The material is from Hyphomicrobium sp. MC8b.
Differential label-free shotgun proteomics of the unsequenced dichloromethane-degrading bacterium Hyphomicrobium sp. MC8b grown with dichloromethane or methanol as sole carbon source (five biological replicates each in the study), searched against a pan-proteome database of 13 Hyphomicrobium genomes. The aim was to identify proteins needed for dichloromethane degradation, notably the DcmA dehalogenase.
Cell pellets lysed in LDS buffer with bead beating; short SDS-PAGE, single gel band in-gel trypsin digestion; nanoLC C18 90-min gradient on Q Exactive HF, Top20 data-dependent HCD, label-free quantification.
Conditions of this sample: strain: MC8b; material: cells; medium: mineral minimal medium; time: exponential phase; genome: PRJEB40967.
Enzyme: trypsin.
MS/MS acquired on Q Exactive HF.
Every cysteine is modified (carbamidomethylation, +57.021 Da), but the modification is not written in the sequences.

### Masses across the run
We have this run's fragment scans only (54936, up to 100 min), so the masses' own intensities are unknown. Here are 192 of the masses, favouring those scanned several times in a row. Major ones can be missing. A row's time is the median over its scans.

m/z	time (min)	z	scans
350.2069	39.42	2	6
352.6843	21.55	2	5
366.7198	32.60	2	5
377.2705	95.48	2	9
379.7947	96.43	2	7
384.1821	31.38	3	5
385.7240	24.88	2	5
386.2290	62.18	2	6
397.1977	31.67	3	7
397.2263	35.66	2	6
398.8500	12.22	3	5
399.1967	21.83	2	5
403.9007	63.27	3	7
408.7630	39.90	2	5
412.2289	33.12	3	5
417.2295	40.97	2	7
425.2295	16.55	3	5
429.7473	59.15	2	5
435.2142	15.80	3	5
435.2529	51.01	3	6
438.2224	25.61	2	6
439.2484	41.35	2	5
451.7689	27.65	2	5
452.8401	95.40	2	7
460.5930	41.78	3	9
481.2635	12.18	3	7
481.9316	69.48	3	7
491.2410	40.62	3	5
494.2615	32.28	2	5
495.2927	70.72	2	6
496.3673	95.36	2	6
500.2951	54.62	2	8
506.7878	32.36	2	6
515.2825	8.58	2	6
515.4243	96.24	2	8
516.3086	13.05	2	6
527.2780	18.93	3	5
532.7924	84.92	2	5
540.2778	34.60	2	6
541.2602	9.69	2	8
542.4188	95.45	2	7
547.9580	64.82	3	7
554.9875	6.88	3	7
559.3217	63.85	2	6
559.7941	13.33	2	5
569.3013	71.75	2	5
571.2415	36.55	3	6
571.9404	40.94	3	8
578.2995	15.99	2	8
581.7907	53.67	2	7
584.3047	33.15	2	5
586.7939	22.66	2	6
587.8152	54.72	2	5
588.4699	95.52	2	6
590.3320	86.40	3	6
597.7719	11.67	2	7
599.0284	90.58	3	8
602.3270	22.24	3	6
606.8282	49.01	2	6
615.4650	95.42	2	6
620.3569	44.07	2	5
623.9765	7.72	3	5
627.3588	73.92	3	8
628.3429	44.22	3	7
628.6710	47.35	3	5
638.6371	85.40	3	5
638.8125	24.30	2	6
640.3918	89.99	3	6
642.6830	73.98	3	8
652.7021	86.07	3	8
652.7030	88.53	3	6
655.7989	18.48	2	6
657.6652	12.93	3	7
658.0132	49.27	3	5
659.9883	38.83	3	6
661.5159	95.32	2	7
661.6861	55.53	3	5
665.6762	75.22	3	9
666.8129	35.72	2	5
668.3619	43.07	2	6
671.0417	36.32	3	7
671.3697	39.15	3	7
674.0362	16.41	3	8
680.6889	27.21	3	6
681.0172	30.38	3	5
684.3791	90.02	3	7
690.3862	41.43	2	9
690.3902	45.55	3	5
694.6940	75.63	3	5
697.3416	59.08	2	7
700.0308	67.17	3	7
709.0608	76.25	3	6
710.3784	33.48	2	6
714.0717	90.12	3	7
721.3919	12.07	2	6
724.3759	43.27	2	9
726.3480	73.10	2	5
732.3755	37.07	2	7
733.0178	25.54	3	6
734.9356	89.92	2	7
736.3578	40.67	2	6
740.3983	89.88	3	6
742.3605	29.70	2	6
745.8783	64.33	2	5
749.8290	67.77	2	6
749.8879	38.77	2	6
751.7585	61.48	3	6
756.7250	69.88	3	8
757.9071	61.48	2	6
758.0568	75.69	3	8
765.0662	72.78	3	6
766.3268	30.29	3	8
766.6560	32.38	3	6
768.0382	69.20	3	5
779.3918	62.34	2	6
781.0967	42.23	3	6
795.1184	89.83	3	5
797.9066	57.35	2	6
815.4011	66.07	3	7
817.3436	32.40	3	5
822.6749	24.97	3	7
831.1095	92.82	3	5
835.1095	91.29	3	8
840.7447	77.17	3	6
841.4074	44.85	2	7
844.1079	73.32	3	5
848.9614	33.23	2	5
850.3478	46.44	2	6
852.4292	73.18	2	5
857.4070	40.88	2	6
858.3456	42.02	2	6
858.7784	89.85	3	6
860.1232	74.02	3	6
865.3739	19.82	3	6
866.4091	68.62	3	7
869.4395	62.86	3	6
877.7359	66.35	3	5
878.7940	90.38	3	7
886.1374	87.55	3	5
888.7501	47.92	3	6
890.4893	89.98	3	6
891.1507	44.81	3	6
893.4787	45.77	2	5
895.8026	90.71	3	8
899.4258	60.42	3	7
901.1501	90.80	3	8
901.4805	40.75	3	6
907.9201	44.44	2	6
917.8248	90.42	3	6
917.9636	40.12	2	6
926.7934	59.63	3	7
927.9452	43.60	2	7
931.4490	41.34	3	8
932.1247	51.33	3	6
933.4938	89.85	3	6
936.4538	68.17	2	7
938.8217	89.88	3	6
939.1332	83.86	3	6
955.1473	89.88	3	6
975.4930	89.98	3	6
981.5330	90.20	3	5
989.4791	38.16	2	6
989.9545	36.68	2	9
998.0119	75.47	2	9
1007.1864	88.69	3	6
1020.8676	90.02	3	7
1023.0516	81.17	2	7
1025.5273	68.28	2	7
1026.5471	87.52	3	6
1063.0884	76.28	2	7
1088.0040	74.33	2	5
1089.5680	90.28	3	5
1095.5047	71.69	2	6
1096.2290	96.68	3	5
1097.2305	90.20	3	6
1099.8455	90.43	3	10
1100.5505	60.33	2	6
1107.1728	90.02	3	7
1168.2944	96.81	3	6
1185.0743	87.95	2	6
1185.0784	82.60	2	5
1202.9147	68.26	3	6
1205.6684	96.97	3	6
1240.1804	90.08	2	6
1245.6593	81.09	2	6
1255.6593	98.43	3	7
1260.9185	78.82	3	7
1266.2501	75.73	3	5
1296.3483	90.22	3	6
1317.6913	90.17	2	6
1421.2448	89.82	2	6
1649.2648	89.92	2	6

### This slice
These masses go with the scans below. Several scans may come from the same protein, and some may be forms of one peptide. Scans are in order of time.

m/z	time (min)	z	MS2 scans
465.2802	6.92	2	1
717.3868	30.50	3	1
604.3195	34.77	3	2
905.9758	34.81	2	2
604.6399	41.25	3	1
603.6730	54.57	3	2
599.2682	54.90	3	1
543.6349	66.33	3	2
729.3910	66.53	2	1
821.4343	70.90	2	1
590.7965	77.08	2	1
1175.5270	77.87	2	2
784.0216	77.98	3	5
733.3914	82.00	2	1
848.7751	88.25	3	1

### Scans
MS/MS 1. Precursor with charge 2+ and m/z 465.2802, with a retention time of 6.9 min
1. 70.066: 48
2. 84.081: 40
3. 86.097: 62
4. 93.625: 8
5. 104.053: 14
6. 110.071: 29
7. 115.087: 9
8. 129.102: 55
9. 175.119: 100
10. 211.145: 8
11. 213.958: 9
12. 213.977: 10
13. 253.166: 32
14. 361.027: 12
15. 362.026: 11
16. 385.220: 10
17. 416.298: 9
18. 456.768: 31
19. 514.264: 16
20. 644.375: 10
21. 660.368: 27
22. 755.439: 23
Fragment matches:
y1+	175.12
y3+	416.30
y5+	660.37
b3+	385.22
b4+	514.26
b6+	755.44
b2-NH3+	253.17
p-NH3++	456.77
Imm-K-NH3	84.08
Imm-L/I	86.10
Proposed peptide: LRDEIKR
P(correct): 0.50
From: a variant or close relative of UvrABC system protein B (uvrB, A0A1I7MZA0, Hyphomicrobium facile), if the peptide is right

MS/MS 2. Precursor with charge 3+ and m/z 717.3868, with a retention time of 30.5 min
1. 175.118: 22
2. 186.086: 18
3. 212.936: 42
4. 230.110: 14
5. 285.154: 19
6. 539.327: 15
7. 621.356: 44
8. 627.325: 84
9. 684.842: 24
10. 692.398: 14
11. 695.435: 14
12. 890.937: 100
Fragment matches:
y1+	175.12
y5+	539.33
y6+	695.44
y12++	627.33
y13++	684.84
y17++	890.94
Proposed peptide: IKKPSLDDMGPGTDRPVPAR
P(correct): 0.90
From: a variant or close relative of UvrABC system protein B (uvrB, A0A1I7MZA0, Hyphomicrobium facile)

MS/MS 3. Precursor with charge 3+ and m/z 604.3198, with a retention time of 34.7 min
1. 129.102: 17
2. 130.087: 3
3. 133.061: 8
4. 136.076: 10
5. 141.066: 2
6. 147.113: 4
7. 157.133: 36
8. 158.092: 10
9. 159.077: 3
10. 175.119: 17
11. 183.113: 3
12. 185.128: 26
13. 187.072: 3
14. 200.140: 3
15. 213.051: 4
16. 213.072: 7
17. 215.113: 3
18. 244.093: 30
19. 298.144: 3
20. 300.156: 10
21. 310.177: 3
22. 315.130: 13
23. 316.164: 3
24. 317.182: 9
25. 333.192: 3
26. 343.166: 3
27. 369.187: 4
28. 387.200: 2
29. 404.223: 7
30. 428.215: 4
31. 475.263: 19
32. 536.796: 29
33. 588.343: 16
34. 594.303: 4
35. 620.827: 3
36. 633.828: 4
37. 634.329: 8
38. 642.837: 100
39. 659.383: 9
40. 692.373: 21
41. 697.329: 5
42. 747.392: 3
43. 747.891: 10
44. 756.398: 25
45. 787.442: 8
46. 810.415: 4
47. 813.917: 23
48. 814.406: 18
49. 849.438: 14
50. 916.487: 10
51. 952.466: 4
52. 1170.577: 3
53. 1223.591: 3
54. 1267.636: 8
Fragment matches:
y1+	175.12
y3+	333.19
y4+	404.22
y5+	475.26
y6+	588.34
y7+	659.38
y8+	787.44
y9+	916.49
y10++	536.80
y11++	594.30
y12++	642.84
y13++	692.37
y14++	756.40
y15++	813.92
y16++	849.44
b2+	185.13
b3+	300.16
b4+	428.22
b11+	1223.59
y1-NH3+	158.09
y2-NH3+	215.11
y3-NH3+	316.16
y4-NH3+	387.20
y11-NH3+	1170.58
y12-NH3+	1267.64
y12-H2O++	633.83
y12-NH3++	634.33
y14-H2O++	747.39
y14-NH3++	747.89
b16-NH3++	810.42
a2+	157.13
int. TG-H2O	141.07
int. TG	159.08
int. AD	187.07
int. DQ	244.09
int. ADQ	315.13
int. PDR	369.19
int. PDREQA	697.33
Proposed peptide: LADQVPDREQALAATGR
P(correct): 0.99
From: SSD domain-containing protein (SAMN04488557_4145, A0A1I7NWS8, Hyphomicrobium facile)

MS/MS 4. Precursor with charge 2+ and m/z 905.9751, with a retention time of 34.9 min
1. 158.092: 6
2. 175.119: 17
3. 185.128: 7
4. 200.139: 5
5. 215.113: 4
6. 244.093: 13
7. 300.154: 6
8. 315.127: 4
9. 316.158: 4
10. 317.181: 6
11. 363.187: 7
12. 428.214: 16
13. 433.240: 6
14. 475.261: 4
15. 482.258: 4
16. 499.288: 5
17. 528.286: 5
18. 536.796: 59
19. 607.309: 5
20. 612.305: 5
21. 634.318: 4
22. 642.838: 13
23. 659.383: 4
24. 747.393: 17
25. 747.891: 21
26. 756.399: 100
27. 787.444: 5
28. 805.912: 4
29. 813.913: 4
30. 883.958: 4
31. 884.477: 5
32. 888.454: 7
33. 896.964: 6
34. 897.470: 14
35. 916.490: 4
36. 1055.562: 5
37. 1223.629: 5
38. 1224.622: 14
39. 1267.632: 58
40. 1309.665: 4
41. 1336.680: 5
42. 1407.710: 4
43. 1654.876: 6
Same neutral mass as scan 3, at another charge and at about the same time. Recurring here: that scan's y5+, y7+, y8+, y9+, y10++, y12++, y14++ and y15++.
Fragment matches:
y1+	175.12
y5+	475.26
y7+	659.38
y8+	787.44
y9+	916.49
y10++	536.80
y12++	642.84
y14++	756.40
y15++	813.91
b2+	185.13
b3+	300.15
b4+	428.21
b11++	612.31
b12+	1336.68
b13+	1407.71
y1-NH3+	158.09
y2-NH3+	215.11
y3-NH3+	316.16
y10-NH3+	1055.56
y10-NH3++	528.29
y12-NH3+	1267.63
y12-NH3++	634.32
y14-H2O++	747.39
y14-NH3++	747.89
b6-NH3+	607.31
p-H2O++	896.96
int. DQ	244.09
int. ADQ	315.13
Proposed peptide: LADQVPDREQALAATGR
P(correct): 0.99
From: SSD domain-containing protein (SAMN04488557_4145, A0A1I7NWS8, Hyphomicrobium facile)

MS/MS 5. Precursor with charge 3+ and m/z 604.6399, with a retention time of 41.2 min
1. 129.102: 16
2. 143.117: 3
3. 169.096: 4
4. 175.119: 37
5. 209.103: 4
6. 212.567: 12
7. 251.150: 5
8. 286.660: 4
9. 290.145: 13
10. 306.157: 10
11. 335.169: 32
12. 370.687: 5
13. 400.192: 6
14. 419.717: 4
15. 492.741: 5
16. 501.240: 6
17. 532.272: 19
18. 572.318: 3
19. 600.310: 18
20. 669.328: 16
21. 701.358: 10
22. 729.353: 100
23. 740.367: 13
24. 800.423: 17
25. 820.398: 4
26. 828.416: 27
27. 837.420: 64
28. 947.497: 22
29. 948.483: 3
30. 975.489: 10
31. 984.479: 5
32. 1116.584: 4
Fragment matches:
y1+	175.12
y2+	290.15
y4+	532.27
y5+	669.33
y5++	335.17
y6+	740.37
y6++	370.69
y7+	837.42
y8+	984.48
y8++	492.74
b4+	400.19
b5+	501.24
b6+	600.31
b7+	729.35
b8+	828.42
b9+	975.49
y7-NH3+	820.40
a7+	701.36
a8+	800.42
a9+	947.50
int. PA	169.10
int. AH	209.10
int. HL	251.15
int. PAH	306.16
Proposed peptide: ARGDTVEVFPAHLEDR
P(correct): 0.99
From: UvrABC system protein B (uvrB, A0A1I7MZA0, Hyphomicrobium facile)

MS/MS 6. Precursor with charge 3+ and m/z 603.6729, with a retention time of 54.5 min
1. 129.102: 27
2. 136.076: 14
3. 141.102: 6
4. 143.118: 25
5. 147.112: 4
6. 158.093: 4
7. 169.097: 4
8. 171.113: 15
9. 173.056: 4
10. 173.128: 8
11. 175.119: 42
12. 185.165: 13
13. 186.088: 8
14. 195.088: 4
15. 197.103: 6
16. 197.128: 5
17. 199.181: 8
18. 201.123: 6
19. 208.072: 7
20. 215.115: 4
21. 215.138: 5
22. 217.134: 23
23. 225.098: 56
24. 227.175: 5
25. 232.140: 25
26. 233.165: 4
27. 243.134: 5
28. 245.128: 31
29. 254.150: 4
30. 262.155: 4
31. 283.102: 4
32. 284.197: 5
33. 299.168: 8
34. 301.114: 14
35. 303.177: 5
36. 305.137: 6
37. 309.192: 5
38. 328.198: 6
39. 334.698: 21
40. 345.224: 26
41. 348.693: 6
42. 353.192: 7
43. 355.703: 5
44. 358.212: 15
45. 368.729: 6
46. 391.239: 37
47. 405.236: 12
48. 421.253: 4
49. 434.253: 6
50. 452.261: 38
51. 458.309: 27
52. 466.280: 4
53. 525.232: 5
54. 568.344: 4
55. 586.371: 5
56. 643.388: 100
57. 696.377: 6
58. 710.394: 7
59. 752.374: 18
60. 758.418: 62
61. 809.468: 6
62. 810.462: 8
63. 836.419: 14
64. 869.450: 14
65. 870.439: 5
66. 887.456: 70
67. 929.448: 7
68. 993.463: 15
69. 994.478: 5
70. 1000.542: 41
Fragment matches:
y1+	175.12
y2+	232.14
y3+	345.22
y4+	458.31
y5+	586.37
y6+	643.39
y7+	758.42
y8+	887.46
y9+	1000.54
b2+	225.10
b3+	353.19
b4+	452.26
b6+	696.38
b6++	348.69
b7+	809.47
b7++	405.24
y1-NH3+	158.09
y2-NH3+	215.12
y3-NH3+	328.20
y8-H2O+	869.45
y8-NH3+	870.44
b4-H2O+	434.25
a2+	197.10
int. IG-CO	143.12
int. IG	171.11
int. DG	173.06
int. GQ	186.09
int. VP	197.13
int. IL-CO	199.18
int. LE-CO	215.14
int. PF-CO	217.13
int. IL	227.18
int. LE	243.13
int. PF	245.13
int. IIG	284.20
int. DGQ	301.11
int. PFI	358.21
Proposed peptide: SHKVPFILEDGQIIGR
P(correct): 0.99
From: dCTP deaminase (SAMN04488557_0044, A0A1I7MTN8, Hyphomicrobium facile)

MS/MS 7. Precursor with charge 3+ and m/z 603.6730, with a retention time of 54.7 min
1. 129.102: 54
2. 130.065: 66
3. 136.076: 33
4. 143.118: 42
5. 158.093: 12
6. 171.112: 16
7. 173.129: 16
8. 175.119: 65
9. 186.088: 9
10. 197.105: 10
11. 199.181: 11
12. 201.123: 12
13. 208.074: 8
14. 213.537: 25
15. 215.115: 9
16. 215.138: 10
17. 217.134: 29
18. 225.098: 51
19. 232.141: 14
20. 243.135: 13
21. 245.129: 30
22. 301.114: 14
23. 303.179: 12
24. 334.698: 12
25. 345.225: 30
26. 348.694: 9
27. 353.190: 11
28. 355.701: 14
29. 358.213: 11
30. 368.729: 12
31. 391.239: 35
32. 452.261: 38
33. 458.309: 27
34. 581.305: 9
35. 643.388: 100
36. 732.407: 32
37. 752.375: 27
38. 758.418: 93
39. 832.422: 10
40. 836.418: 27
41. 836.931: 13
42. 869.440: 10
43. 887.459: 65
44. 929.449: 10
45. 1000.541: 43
Same precursor as scan 6 and at about the same time. The peaks in common include that scan's y1+, y2+, y3+, y4+, y6+, y7+, y8+ and y9+.
Fragment matches:
y1+	175.12
y2+	232.14
y3+	345.23
y4+	458.31
y6+	643.39
y7+	758.42
y8+	887.46
y9+	1000.54
b2+	225.10
b3+	353.19
b4+	452.26
b6++	348.69
y1-NH3+	158.09
y2-NH3+	215.12
y8-H2O+	869.44
a2+	197.11
int. IG-CO	143.12
int. IG	171.11
int. GQ	186.09
int. LE-CO	215.14
int. PF-CO	217.13
int. LE	243.14
int. PF	245.13
int. DGQ	301.11
int. PFI	358.21
Proposed peptide: SHKVPFILEDGQIIGR
P(correct): 0.99
From: dCTP deaminase (SAMN04488557_0044, A0A1I7MTN8, Hyphomicrobium facile)

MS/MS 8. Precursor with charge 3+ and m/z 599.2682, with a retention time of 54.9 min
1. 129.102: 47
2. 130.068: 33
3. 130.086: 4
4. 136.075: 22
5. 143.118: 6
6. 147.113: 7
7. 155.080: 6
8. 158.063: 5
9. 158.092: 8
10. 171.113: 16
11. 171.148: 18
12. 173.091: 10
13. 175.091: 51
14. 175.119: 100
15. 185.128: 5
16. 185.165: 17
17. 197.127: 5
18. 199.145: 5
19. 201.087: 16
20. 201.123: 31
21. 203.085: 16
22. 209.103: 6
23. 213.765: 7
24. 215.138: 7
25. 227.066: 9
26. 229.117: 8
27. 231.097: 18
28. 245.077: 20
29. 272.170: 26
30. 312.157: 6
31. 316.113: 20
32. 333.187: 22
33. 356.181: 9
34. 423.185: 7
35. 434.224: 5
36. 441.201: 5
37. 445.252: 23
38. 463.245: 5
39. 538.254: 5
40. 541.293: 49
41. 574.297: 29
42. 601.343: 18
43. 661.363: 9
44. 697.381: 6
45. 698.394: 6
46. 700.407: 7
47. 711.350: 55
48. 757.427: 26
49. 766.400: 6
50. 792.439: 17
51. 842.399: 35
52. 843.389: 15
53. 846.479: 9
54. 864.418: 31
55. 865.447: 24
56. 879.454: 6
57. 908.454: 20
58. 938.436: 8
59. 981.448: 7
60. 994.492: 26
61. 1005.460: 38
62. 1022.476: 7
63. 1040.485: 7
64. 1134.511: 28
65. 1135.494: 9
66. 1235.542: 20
Fragment matches:
y1+	175.12
y4+	445.25
y5+	574.30
y6+	711.35
y6++	356.18
y7+	842.40
y8+	1005.46
y9+	1134.51
y10+	1235.54
b2+	203.09
y1-NH3+	158.09
a2+	175.09
int. AED	316.11
Imm-Y	136.08
Proposed peptide: MAEDLTEYMHENGVR isolated at M+1
P(correct): 0.99
From: UvrABC system protein B (uvrB, A0A1I7MZA0, Hyphomicrobium facile)

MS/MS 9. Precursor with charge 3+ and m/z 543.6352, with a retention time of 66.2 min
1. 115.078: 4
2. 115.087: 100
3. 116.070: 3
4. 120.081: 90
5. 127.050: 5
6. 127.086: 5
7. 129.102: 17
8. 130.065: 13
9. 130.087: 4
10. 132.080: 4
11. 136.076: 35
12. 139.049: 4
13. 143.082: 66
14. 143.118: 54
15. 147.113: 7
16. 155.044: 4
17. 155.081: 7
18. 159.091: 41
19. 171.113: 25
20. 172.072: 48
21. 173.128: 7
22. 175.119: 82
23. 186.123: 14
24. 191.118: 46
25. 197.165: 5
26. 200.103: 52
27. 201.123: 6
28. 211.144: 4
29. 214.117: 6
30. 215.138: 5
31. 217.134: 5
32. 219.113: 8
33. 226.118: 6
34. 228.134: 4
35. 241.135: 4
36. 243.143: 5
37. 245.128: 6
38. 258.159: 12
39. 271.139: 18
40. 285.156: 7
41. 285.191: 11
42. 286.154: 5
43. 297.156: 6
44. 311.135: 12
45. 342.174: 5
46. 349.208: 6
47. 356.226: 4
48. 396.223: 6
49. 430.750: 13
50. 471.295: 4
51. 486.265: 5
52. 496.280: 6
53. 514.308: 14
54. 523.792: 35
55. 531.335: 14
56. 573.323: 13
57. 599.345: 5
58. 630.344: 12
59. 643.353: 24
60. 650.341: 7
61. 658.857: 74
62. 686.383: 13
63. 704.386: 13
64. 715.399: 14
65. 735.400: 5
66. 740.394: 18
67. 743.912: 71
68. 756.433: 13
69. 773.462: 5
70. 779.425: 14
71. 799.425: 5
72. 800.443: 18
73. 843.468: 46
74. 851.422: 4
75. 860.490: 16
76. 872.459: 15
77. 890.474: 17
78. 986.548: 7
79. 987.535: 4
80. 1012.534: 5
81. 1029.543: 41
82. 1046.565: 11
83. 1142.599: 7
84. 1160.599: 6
Fragment matches:
y1+	175.12
y4+	531.34
y6+	773.46
y7+	860.49
y7++	430.75
y8+	1046.57
y8++	523.79
y9++	573.32
y10++	630.34
y11++	658.86
y12++	715.40
y13++	743.91
y14++	779.43
b2+	143.08
b3+	200.10
y4-NH3+	514.31
y5-NH3+	643.35
y6-NH3+	756.43
y7-NH3+	843.47
y8-NH3+	1029.54
y11-NH3++	650.34
y13-NH3++	735.40
a2+	115.09
int. GL-CO	143.12
int. GL	171.11
int. GN	172.07
int. SL-CO	173.13
int. NV-CO	186.12
int. SL	201.12
int. NV	214.12
int. GLG	228.13
int. VW-CO	258.16
int. GNV	271.14
int. LGN	285.16
int. VW	286.15
int. GLGN	342.17
int. ESLR	486.27
Imm-W	159.09
Proposed peptide: AAGLGNVWSLESLRR
P(correct): 0.99
From: SSD domain-containing protein (SAMN04488557_4145, A0A1I7NWS8, Hyphomicrobium facile)

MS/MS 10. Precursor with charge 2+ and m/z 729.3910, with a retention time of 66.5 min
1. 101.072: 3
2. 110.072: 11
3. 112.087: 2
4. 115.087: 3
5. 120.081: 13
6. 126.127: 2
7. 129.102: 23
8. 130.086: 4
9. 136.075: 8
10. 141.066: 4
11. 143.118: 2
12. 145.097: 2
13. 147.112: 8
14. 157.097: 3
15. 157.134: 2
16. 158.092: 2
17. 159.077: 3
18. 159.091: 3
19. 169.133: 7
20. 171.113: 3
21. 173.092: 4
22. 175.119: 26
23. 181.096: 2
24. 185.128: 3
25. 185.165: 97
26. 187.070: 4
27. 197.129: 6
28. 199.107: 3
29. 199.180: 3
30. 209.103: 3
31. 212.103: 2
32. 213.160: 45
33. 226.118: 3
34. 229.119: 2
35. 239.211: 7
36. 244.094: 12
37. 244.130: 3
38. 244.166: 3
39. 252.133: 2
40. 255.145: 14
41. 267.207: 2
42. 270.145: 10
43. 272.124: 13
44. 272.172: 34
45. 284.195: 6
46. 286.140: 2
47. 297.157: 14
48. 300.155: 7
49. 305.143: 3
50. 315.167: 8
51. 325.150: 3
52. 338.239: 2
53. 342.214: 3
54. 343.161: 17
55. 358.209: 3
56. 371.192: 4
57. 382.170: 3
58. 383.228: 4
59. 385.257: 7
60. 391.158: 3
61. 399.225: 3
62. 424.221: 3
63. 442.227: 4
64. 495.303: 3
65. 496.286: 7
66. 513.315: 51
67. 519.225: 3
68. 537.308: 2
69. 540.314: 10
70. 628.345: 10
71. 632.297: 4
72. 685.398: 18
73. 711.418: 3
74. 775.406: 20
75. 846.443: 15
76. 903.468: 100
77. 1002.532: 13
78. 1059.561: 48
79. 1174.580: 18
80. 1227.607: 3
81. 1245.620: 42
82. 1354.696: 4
Fragment matches:
y1+	175.12
y2+	272.17
y3+	385.26
y4+	513.32
y5+	628.35
y6+	775.41
y7+	846.44
y8+	903.47
y9+	1002.53
y10+	1059.56
y11+	1174.58
y12+	1245.62
b2+	213.16
b3+	284.20
b4+	399.23
y1-NH3+	158.09
y2-NH3+	255.15
y4-H2O+	495.30
y4-NH3+	496.29
y12-H2O+	1227.61
b6-H2O+	537.31
a2+	185.17
int. GV-CO	129.10
int. GV	157.10
int. IA-CO	157.13
int. AD-CO	159.08
int. IA	185.13
int. AD	187.07
int. DQ	244.09
int. DGV	272.12
int. IAD	300.16
int. ADGV	343.16
Imm-Q	101.07
Imm-R-NH3	112.09
Imm-F	120.08
Proposed peptide: VIADGVGAFDQIPR
P(correct): 0.99
From: dCTP deaminase (SAMN04488557_0044, A0A1I7MTN8, Hyphomicrobium facile)

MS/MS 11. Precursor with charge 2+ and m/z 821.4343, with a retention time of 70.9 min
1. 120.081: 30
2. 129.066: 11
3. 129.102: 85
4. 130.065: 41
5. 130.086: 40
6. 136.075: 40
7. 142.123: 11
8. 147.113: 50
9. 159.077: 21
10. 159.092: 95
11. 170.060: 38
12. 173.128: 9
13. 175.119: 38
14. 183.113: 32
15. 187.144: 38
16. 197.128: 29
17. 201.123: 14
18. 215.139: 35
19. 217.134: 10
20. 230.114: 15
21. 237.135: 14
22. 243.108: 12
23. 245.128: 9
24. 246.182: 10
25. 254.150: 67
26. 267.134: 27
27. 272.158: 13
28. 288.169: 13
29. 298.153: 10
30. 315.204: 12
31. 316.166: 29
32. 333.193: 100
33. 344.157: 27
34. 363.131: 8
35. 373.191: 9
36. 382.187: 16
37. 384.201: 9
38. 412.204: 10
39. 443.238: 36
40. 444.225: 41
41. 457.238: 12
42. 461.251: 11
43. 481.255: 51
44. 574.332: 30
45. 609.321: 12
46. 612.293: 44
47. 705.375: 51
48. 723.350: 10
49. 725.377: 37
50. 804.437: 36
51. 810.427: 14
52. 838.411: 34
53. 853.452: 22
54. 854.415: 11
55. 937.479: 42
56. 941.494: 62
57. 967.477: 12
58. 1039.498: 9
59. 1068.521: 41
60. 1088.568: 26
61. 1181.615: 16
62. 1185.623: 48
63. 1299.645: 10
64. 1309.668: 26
Fragment matches:
y1+	147.11
y2+	333.19
y3+	461.25
y4+	574.33
y5+	705.38
y6+	804.44
y7+	941.49
y8+	1088.57
y9+	1185.62
y10+	1299.65
b2+	215.14
b3+	272.16
b5+	457.24
b8+	838.41
b9+	937.48
b10+	1068.52
b11+	1181.62
b12+	1309.67
y1-H2O+	129.10
y1-NH3+	130.09
y2-NH3+	316.17
y3-H2O+	443.24
y3-NH3+	444.23
b2-H2O+	197.13
b3-H2O+	254.15
a2+	187.14
a8+	810.43
int. GA	129.07
int. TG	159.08
int. PF-CO	217.13
int. TGA	230.11
int. HV	237.14
int. GAN	243.11
int. PF	245.13
int. TGAN	344.16
int. MIQ	373.19
int. PFH	382.19
int. FHV	384.20
int. PFHV	481.26
int. PFHVM	612.29
int. PFHVMI	725.38
Imm-F	120.08
Imm-W	159.09
Proposed peptide: LTGANPFHVMIQWK
P(correct): 0.99
From: SSD domain-containing protein (SAMN04488557_4145, A0A1I7NWS8, Hyphomicrobium facile)

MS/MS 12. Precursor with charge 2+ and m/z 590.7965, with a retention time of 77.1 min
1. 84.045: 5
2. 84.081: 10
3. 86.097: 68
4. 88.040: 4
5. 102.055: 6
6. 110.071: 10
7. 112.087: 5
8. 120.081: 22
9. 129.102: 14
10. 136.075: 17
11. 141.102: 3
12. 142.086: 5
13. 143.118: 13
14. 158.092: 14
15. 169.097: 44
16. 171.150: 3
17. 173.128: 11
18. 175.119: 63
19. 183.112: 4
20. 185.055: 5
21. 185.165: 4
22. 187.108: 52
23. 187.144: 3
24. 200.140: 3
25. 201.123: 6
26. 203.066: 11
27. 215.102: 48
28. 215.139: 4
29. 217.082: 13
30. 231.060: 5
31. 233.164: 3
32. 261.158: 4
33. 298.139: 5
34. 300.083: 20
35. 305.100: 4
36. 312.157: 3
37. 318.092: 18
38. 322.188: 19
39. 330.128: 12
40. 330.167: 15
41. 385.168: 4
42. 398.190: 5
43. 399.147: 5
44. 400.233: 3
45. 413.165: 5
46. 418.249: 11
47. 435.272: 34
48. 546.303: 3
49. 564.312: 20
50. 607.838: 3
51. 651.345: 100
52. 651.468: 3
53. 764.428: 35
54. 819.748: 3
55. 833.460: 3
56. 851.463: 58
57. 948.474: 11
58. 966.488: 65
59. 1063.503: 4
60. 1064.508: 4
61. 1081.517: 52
Fragment matches:
y1+	175.12
y2+	322.19
y3+	435.27
y4+	564.31
y5+	651.35
y6+	764.43
y7+	851.46
y8+	966.49
y9+	1081.52
b2+	215.10
b3+	330.13
y1-NH3+	158.09
y3-NH3+	418.25
y4-H2O+	546.30
y8-H2O+	948.47
y9-H2O+	1063.50
b4-H2O+	399.15
a2+	187.11
int. SL-CO	173.13
int. SL-H2O	183.11
int. DS-H2O	185.06
int. SL	201.12
int. DS	203.07
int. SE	217.08
int. DD	231.06
int. LF-CO	233.16
int. LF	261.16
int. DDS-H2O	300.08
int. LSE-H2O	312.16
int. DDS	318.09
int. LSE	330.17
Imm-E-H2O	84.05
Imm-L/I	86.10
Imm-D	88.04
Imm-E	102.06
Imm-R-NH3	112.09
Imm-F	120.08
y9-H2O+ M+1	1064.51
Proposed peptide: VDDSLSELFR
P(correct): 0.99
From: SSD domain-containing protein (SAMN04488557_4145, A0A1I7NWS8, Hyphomicrobium facile)

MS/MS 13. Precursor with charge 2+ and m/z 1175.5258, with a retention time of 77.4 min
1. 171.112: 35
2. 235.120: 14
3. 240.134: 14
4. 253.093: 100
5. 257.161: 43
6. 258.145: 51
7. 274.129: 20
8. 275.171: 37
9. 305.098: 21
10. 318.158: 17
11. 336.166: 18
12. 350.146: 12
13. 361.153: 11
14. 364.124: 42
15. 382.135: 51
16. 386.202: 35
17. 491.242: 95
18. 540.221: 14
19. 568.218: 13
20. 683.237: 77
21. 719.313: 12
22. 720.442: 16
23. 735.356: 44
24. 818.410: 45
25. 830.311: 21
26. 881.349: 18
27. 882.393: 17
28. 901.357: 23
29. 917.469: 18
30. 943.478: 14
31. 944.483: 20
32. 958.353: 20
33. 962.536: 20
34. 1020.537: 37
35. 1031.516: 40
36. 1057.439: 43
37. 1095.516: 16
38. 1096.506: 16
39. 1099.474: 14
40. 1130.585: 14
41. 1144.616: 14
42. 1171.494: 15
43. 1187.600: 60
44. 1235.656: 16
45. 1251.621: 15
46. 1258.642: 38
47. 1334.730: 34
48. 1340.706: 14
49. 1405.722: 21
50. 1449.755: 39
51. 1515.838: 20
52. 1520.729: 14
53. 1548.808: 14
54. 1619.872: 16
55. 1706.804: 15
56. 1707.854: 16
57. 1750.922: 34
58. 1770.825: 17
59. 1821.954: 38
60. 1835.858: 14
Fragment matches:
y4+	491.24
b2+	253.09
b3+	382.14
b4+	568.22
b5+	683.24
b6+	830.31
b7+	901.36
b8+	958.35
b9+	1057.44
b10+	1171.49
b3-H2O+	364.12
a4+	540.22
Proposed peptide: HDEWDFAGVNVIM[Oxidation]LSEQTDK
P(correct): 0.90

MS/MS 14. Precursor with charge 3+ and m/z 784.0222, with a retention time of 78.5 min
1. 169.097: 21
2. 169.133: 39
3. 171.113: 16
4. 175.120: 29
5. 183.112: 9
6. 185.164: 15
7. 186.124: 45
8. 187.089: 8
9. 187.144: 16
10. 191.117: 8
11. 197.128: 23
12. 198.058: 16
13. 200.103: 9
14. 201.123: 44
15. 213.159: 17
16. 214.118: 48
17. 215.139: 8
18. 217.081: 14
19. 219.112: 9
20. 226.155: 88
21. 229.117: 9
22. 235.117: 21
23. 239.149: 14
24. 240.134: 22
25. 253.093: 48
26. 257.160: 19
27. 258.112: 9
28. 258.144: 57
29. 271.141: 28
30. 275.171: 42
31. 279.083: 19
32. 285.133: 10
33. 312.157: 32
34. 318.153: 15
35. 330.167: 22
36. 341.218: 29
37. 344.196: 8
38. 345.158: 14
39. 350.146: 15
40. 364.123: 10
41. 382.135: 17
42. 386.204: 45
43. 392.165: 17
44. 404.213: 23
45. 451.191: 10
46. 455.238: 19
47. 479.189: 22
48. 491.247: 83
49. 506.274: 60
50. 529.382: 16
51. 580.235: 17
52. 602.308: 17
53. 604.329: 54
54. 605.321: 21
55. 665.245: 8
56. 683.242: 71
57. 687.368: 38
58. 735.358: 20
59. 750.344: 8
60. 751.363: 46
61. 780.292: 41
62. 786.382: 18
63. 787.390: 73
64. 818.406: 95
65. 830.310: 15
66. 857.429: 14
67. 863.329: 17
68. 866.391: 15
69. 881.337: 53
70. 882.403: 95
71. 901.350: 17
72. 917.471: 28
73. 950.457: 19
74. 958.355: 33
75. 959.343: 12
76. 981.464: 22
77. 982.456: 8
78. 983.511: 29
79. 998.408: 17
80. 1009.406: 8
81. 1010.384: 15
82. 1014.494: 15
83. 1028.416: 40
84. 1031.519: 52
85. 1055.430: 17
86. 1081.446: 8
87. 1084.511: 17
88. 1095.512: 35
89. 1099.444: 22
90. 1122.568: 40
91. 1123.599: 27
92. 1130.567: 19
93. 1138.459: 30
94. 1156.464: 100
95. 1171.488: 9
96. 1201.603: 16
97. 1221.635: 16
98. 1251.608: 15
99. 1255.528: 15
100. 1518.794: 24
Same neutral mass as scan 13, in a different charge state. The peaks in common include that scan's b2+, b3+, b5+, b6+, b7+, b10+ and y4+.
Fragment matches:
y4+	491.25
b2+	253.09
b3+	382.14
b5+	683.24
b6+	830.31
b7+	901.35
b10+	1171.49
y6-H2O++	345.16
b3-H2O+	364.12
Proposed peptide: HDEWDFAGVNVIM[Oxidation]LSEQTDK
P(correct): 0.70

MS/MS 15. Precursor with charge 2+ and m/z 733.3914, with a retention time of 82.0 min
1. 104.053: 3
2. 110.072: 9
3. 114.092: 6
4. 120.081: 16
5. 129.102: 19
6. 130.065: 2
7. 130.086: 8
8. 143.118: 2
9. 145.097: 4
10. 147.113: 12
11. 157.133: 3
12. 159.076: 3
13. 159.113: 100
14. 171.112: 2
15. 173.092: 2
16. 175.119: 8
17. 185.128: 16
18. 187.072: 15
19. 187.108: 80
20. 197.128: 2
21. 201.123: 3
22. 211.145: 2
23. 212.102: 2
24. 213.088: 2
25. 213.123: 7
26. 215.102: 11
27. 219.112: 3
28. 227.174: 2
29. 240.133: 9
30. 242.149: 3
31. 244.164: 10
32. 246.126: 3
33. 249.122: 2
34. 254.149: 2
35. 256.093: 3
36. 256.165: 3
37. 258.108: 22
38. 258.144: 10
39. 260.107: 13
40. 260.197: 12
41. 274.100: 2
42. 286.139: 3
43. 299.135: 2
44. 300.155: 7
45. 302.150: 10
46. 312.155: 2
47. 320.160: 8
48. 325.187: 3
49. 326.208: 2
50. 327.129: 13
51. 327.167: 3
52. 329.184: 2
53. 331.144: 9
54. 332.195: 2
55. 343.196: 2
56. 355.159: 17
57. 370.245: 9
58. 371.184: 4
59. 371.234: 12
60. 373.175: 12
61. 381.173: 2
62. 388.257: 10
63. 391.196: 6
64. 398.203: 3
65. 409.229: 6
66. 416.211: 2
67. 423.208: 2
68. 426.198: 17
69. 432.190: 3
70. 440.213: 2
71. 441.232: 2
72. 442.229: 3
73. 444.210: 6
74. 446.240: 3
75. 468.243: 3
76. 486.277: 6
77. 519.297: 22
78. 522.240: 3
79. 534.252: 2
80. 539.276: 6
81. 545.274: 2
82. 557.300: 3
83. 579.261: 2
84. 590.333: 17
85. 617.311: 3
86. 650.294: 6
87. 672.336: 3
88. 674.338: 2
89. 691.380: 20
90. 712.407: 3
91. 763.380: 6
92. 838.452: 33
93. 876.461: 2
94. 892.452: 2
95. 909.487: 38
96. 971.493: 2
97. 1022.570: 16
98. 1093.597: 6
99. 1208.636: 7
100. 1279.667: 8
Fragment matches: -
Proposed peptide: no reliable match

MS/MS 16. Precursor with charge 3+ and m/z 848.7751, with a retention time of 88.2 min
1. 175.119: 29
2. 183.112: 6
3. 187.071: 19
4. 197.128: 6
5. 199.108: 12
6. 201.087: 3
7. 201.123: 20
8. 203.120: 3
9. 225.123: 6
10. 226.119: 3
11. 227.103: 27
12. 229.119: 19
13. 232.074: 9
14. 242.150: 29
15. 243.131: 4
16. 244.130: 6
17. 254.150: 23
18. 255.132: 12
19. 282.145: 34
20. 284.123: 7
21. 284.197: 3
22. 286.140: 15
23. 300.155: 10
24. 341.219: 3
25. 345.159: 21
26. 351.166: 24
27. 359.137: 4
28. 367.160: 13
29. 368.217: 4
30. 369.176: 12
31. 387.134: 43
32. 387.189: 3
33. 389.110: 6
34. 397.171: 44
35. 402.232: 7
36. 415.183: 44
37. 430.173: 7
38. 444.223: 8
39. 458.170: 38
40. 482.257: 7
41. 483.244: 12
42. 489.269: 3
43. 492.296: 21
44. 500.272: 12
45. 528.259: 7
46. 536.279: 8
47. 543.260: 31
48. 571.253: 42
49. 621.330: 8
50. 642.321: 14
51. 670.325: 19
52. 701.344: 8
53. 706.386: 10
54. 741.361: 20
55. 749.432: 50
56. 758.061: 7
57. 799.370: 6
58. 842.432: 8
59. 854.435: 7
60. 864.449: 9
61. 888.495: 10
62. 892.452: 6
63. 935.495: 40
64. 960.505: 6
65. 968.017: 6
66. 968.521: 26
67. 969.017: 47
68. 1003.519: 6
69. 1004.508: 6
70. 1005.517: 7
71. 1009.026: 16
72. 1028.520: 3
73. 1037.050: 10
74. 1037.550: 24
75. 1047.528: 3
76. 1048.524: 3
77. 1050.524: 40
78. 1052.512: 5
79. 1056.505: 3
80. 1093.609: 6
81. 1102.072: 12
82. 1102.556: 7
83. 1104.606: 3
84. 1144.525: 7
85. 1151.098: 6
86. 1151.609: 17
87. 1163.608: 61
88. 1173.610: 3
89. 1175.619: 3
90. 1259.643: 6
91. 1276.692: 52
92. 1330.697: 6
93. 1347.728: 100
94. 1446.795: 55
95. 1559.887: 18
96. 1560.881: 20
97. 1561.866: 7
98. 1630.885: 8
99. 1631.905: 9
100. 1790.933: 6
Fragment matches:
y1+	175.12
y4+	492.30
y5+	621.33
y6+	749.43
y7+	864.45
y8+	935.50
y9+	1050.52
y10+	1163.61
y11+	1276.69
y12+	1347.73
y13+	1446.80
y14+	1559.89
y16+	1790.93
y17++	960.51
y18++	1009.03
b2+	187.07
b3+	300.16
b4+	415.18
y12-NH3+	1330.70
b3-H2O+	282.15
b4-H2O+	397.17
a4+	387.19
int. PE-CO	199.11
int. LD-CO	201.12
int. PE	227.10
int. LD	229.12
int. CA	232.07
int. DK	244.13
int. ALV	284.20
int. GLD	286.14
int. CAL	345.16
int. PEC	387.13
int. PECA	458.17
int. PECAL	571.25
int. PECALV	670.33
y14+ M+1	1560.88
Proposed peptide: EGLDIPECALVAILDADKEGFLR
P(correct): 0.99
From: UvrABC system protein B (uvrB, A0A1I7MZA0, Hyphomicrobium facile)

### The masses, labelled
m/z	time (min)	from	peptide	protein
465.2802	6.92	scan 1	LRDEIKR (only a guess)	a variant or close relative of uvrB, if the peptide is right
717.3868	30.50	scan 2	IKKPSLDDMGPGTDRPVPAR	a variant or close relative of uvrB
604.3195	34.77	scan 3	LADQVPDREQALAATGR	SSD domain-containing protein (A0A1I7NWS8)
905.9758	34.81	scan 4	LADQVPDREQALAATGR	SSD domain-containing protein (A0A1I7NWS8)
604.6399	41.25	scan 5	ARGDTVEVFPAHLEDR	uvrB
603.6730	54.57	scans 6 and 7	SHKVPFILEDGQIIGR	dCTP deaminase (A0A1I7MTN8)
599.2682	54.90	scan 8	MAEDLTEYMHENGVR isolated at M+1	uvrB
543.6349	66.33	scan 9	AAGLGNVWSLESLRR	SSD domain-containing protein (A0A1I7NWS8)
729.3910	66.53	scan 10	VIADGVGAFDQIPR	dCTP deaminase (A0A1I7MTN8)
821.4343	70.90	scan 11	LTGANPFHVMIQWK	SSD domain-containing protein (A0A1I7NWS8)
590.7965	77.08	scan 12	VDDSLSELFR	SSD domain-containing protein (A0A1I7NWS8)
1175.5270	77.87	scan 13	HDEWDFAGVNVIM[Oxidation]LSEQTDK	-
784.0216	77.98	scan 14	HDEWDFAGVNVIM[Oxidation]LSEQTDK (uncertain)	-
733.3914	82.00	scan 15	unassigned	-
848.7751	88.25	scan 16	EGLDIPECALVAILDADKEGFLR	uvrB

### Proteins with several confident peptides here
- Scans 2, 5, 8 and 16: 4 peptides of UvrABC system protein B (uvrB, A0A1I7MZA0, Hyphomicrobium facile) or of its close relatives. Scan 1 may belong here too.
- Scans 3, 4, 9, 11 and 12: 4 peptides of SSD domain-containing protein (SAMN04488557_4145, A0A1I7NWS8, Hyphomicrobium facile). These scans cover residues 50-59, 444-460, 465-478 and 502-516 of its 770 residues.
- Scans 6, 7 and 10: 2 peptides of dCTP deaminase (SAMN04488557_0044, A0A1I7MTN8, Hyphomicrobium facile). These scans cover residues 146-159 and 338-353 of its 387 residues.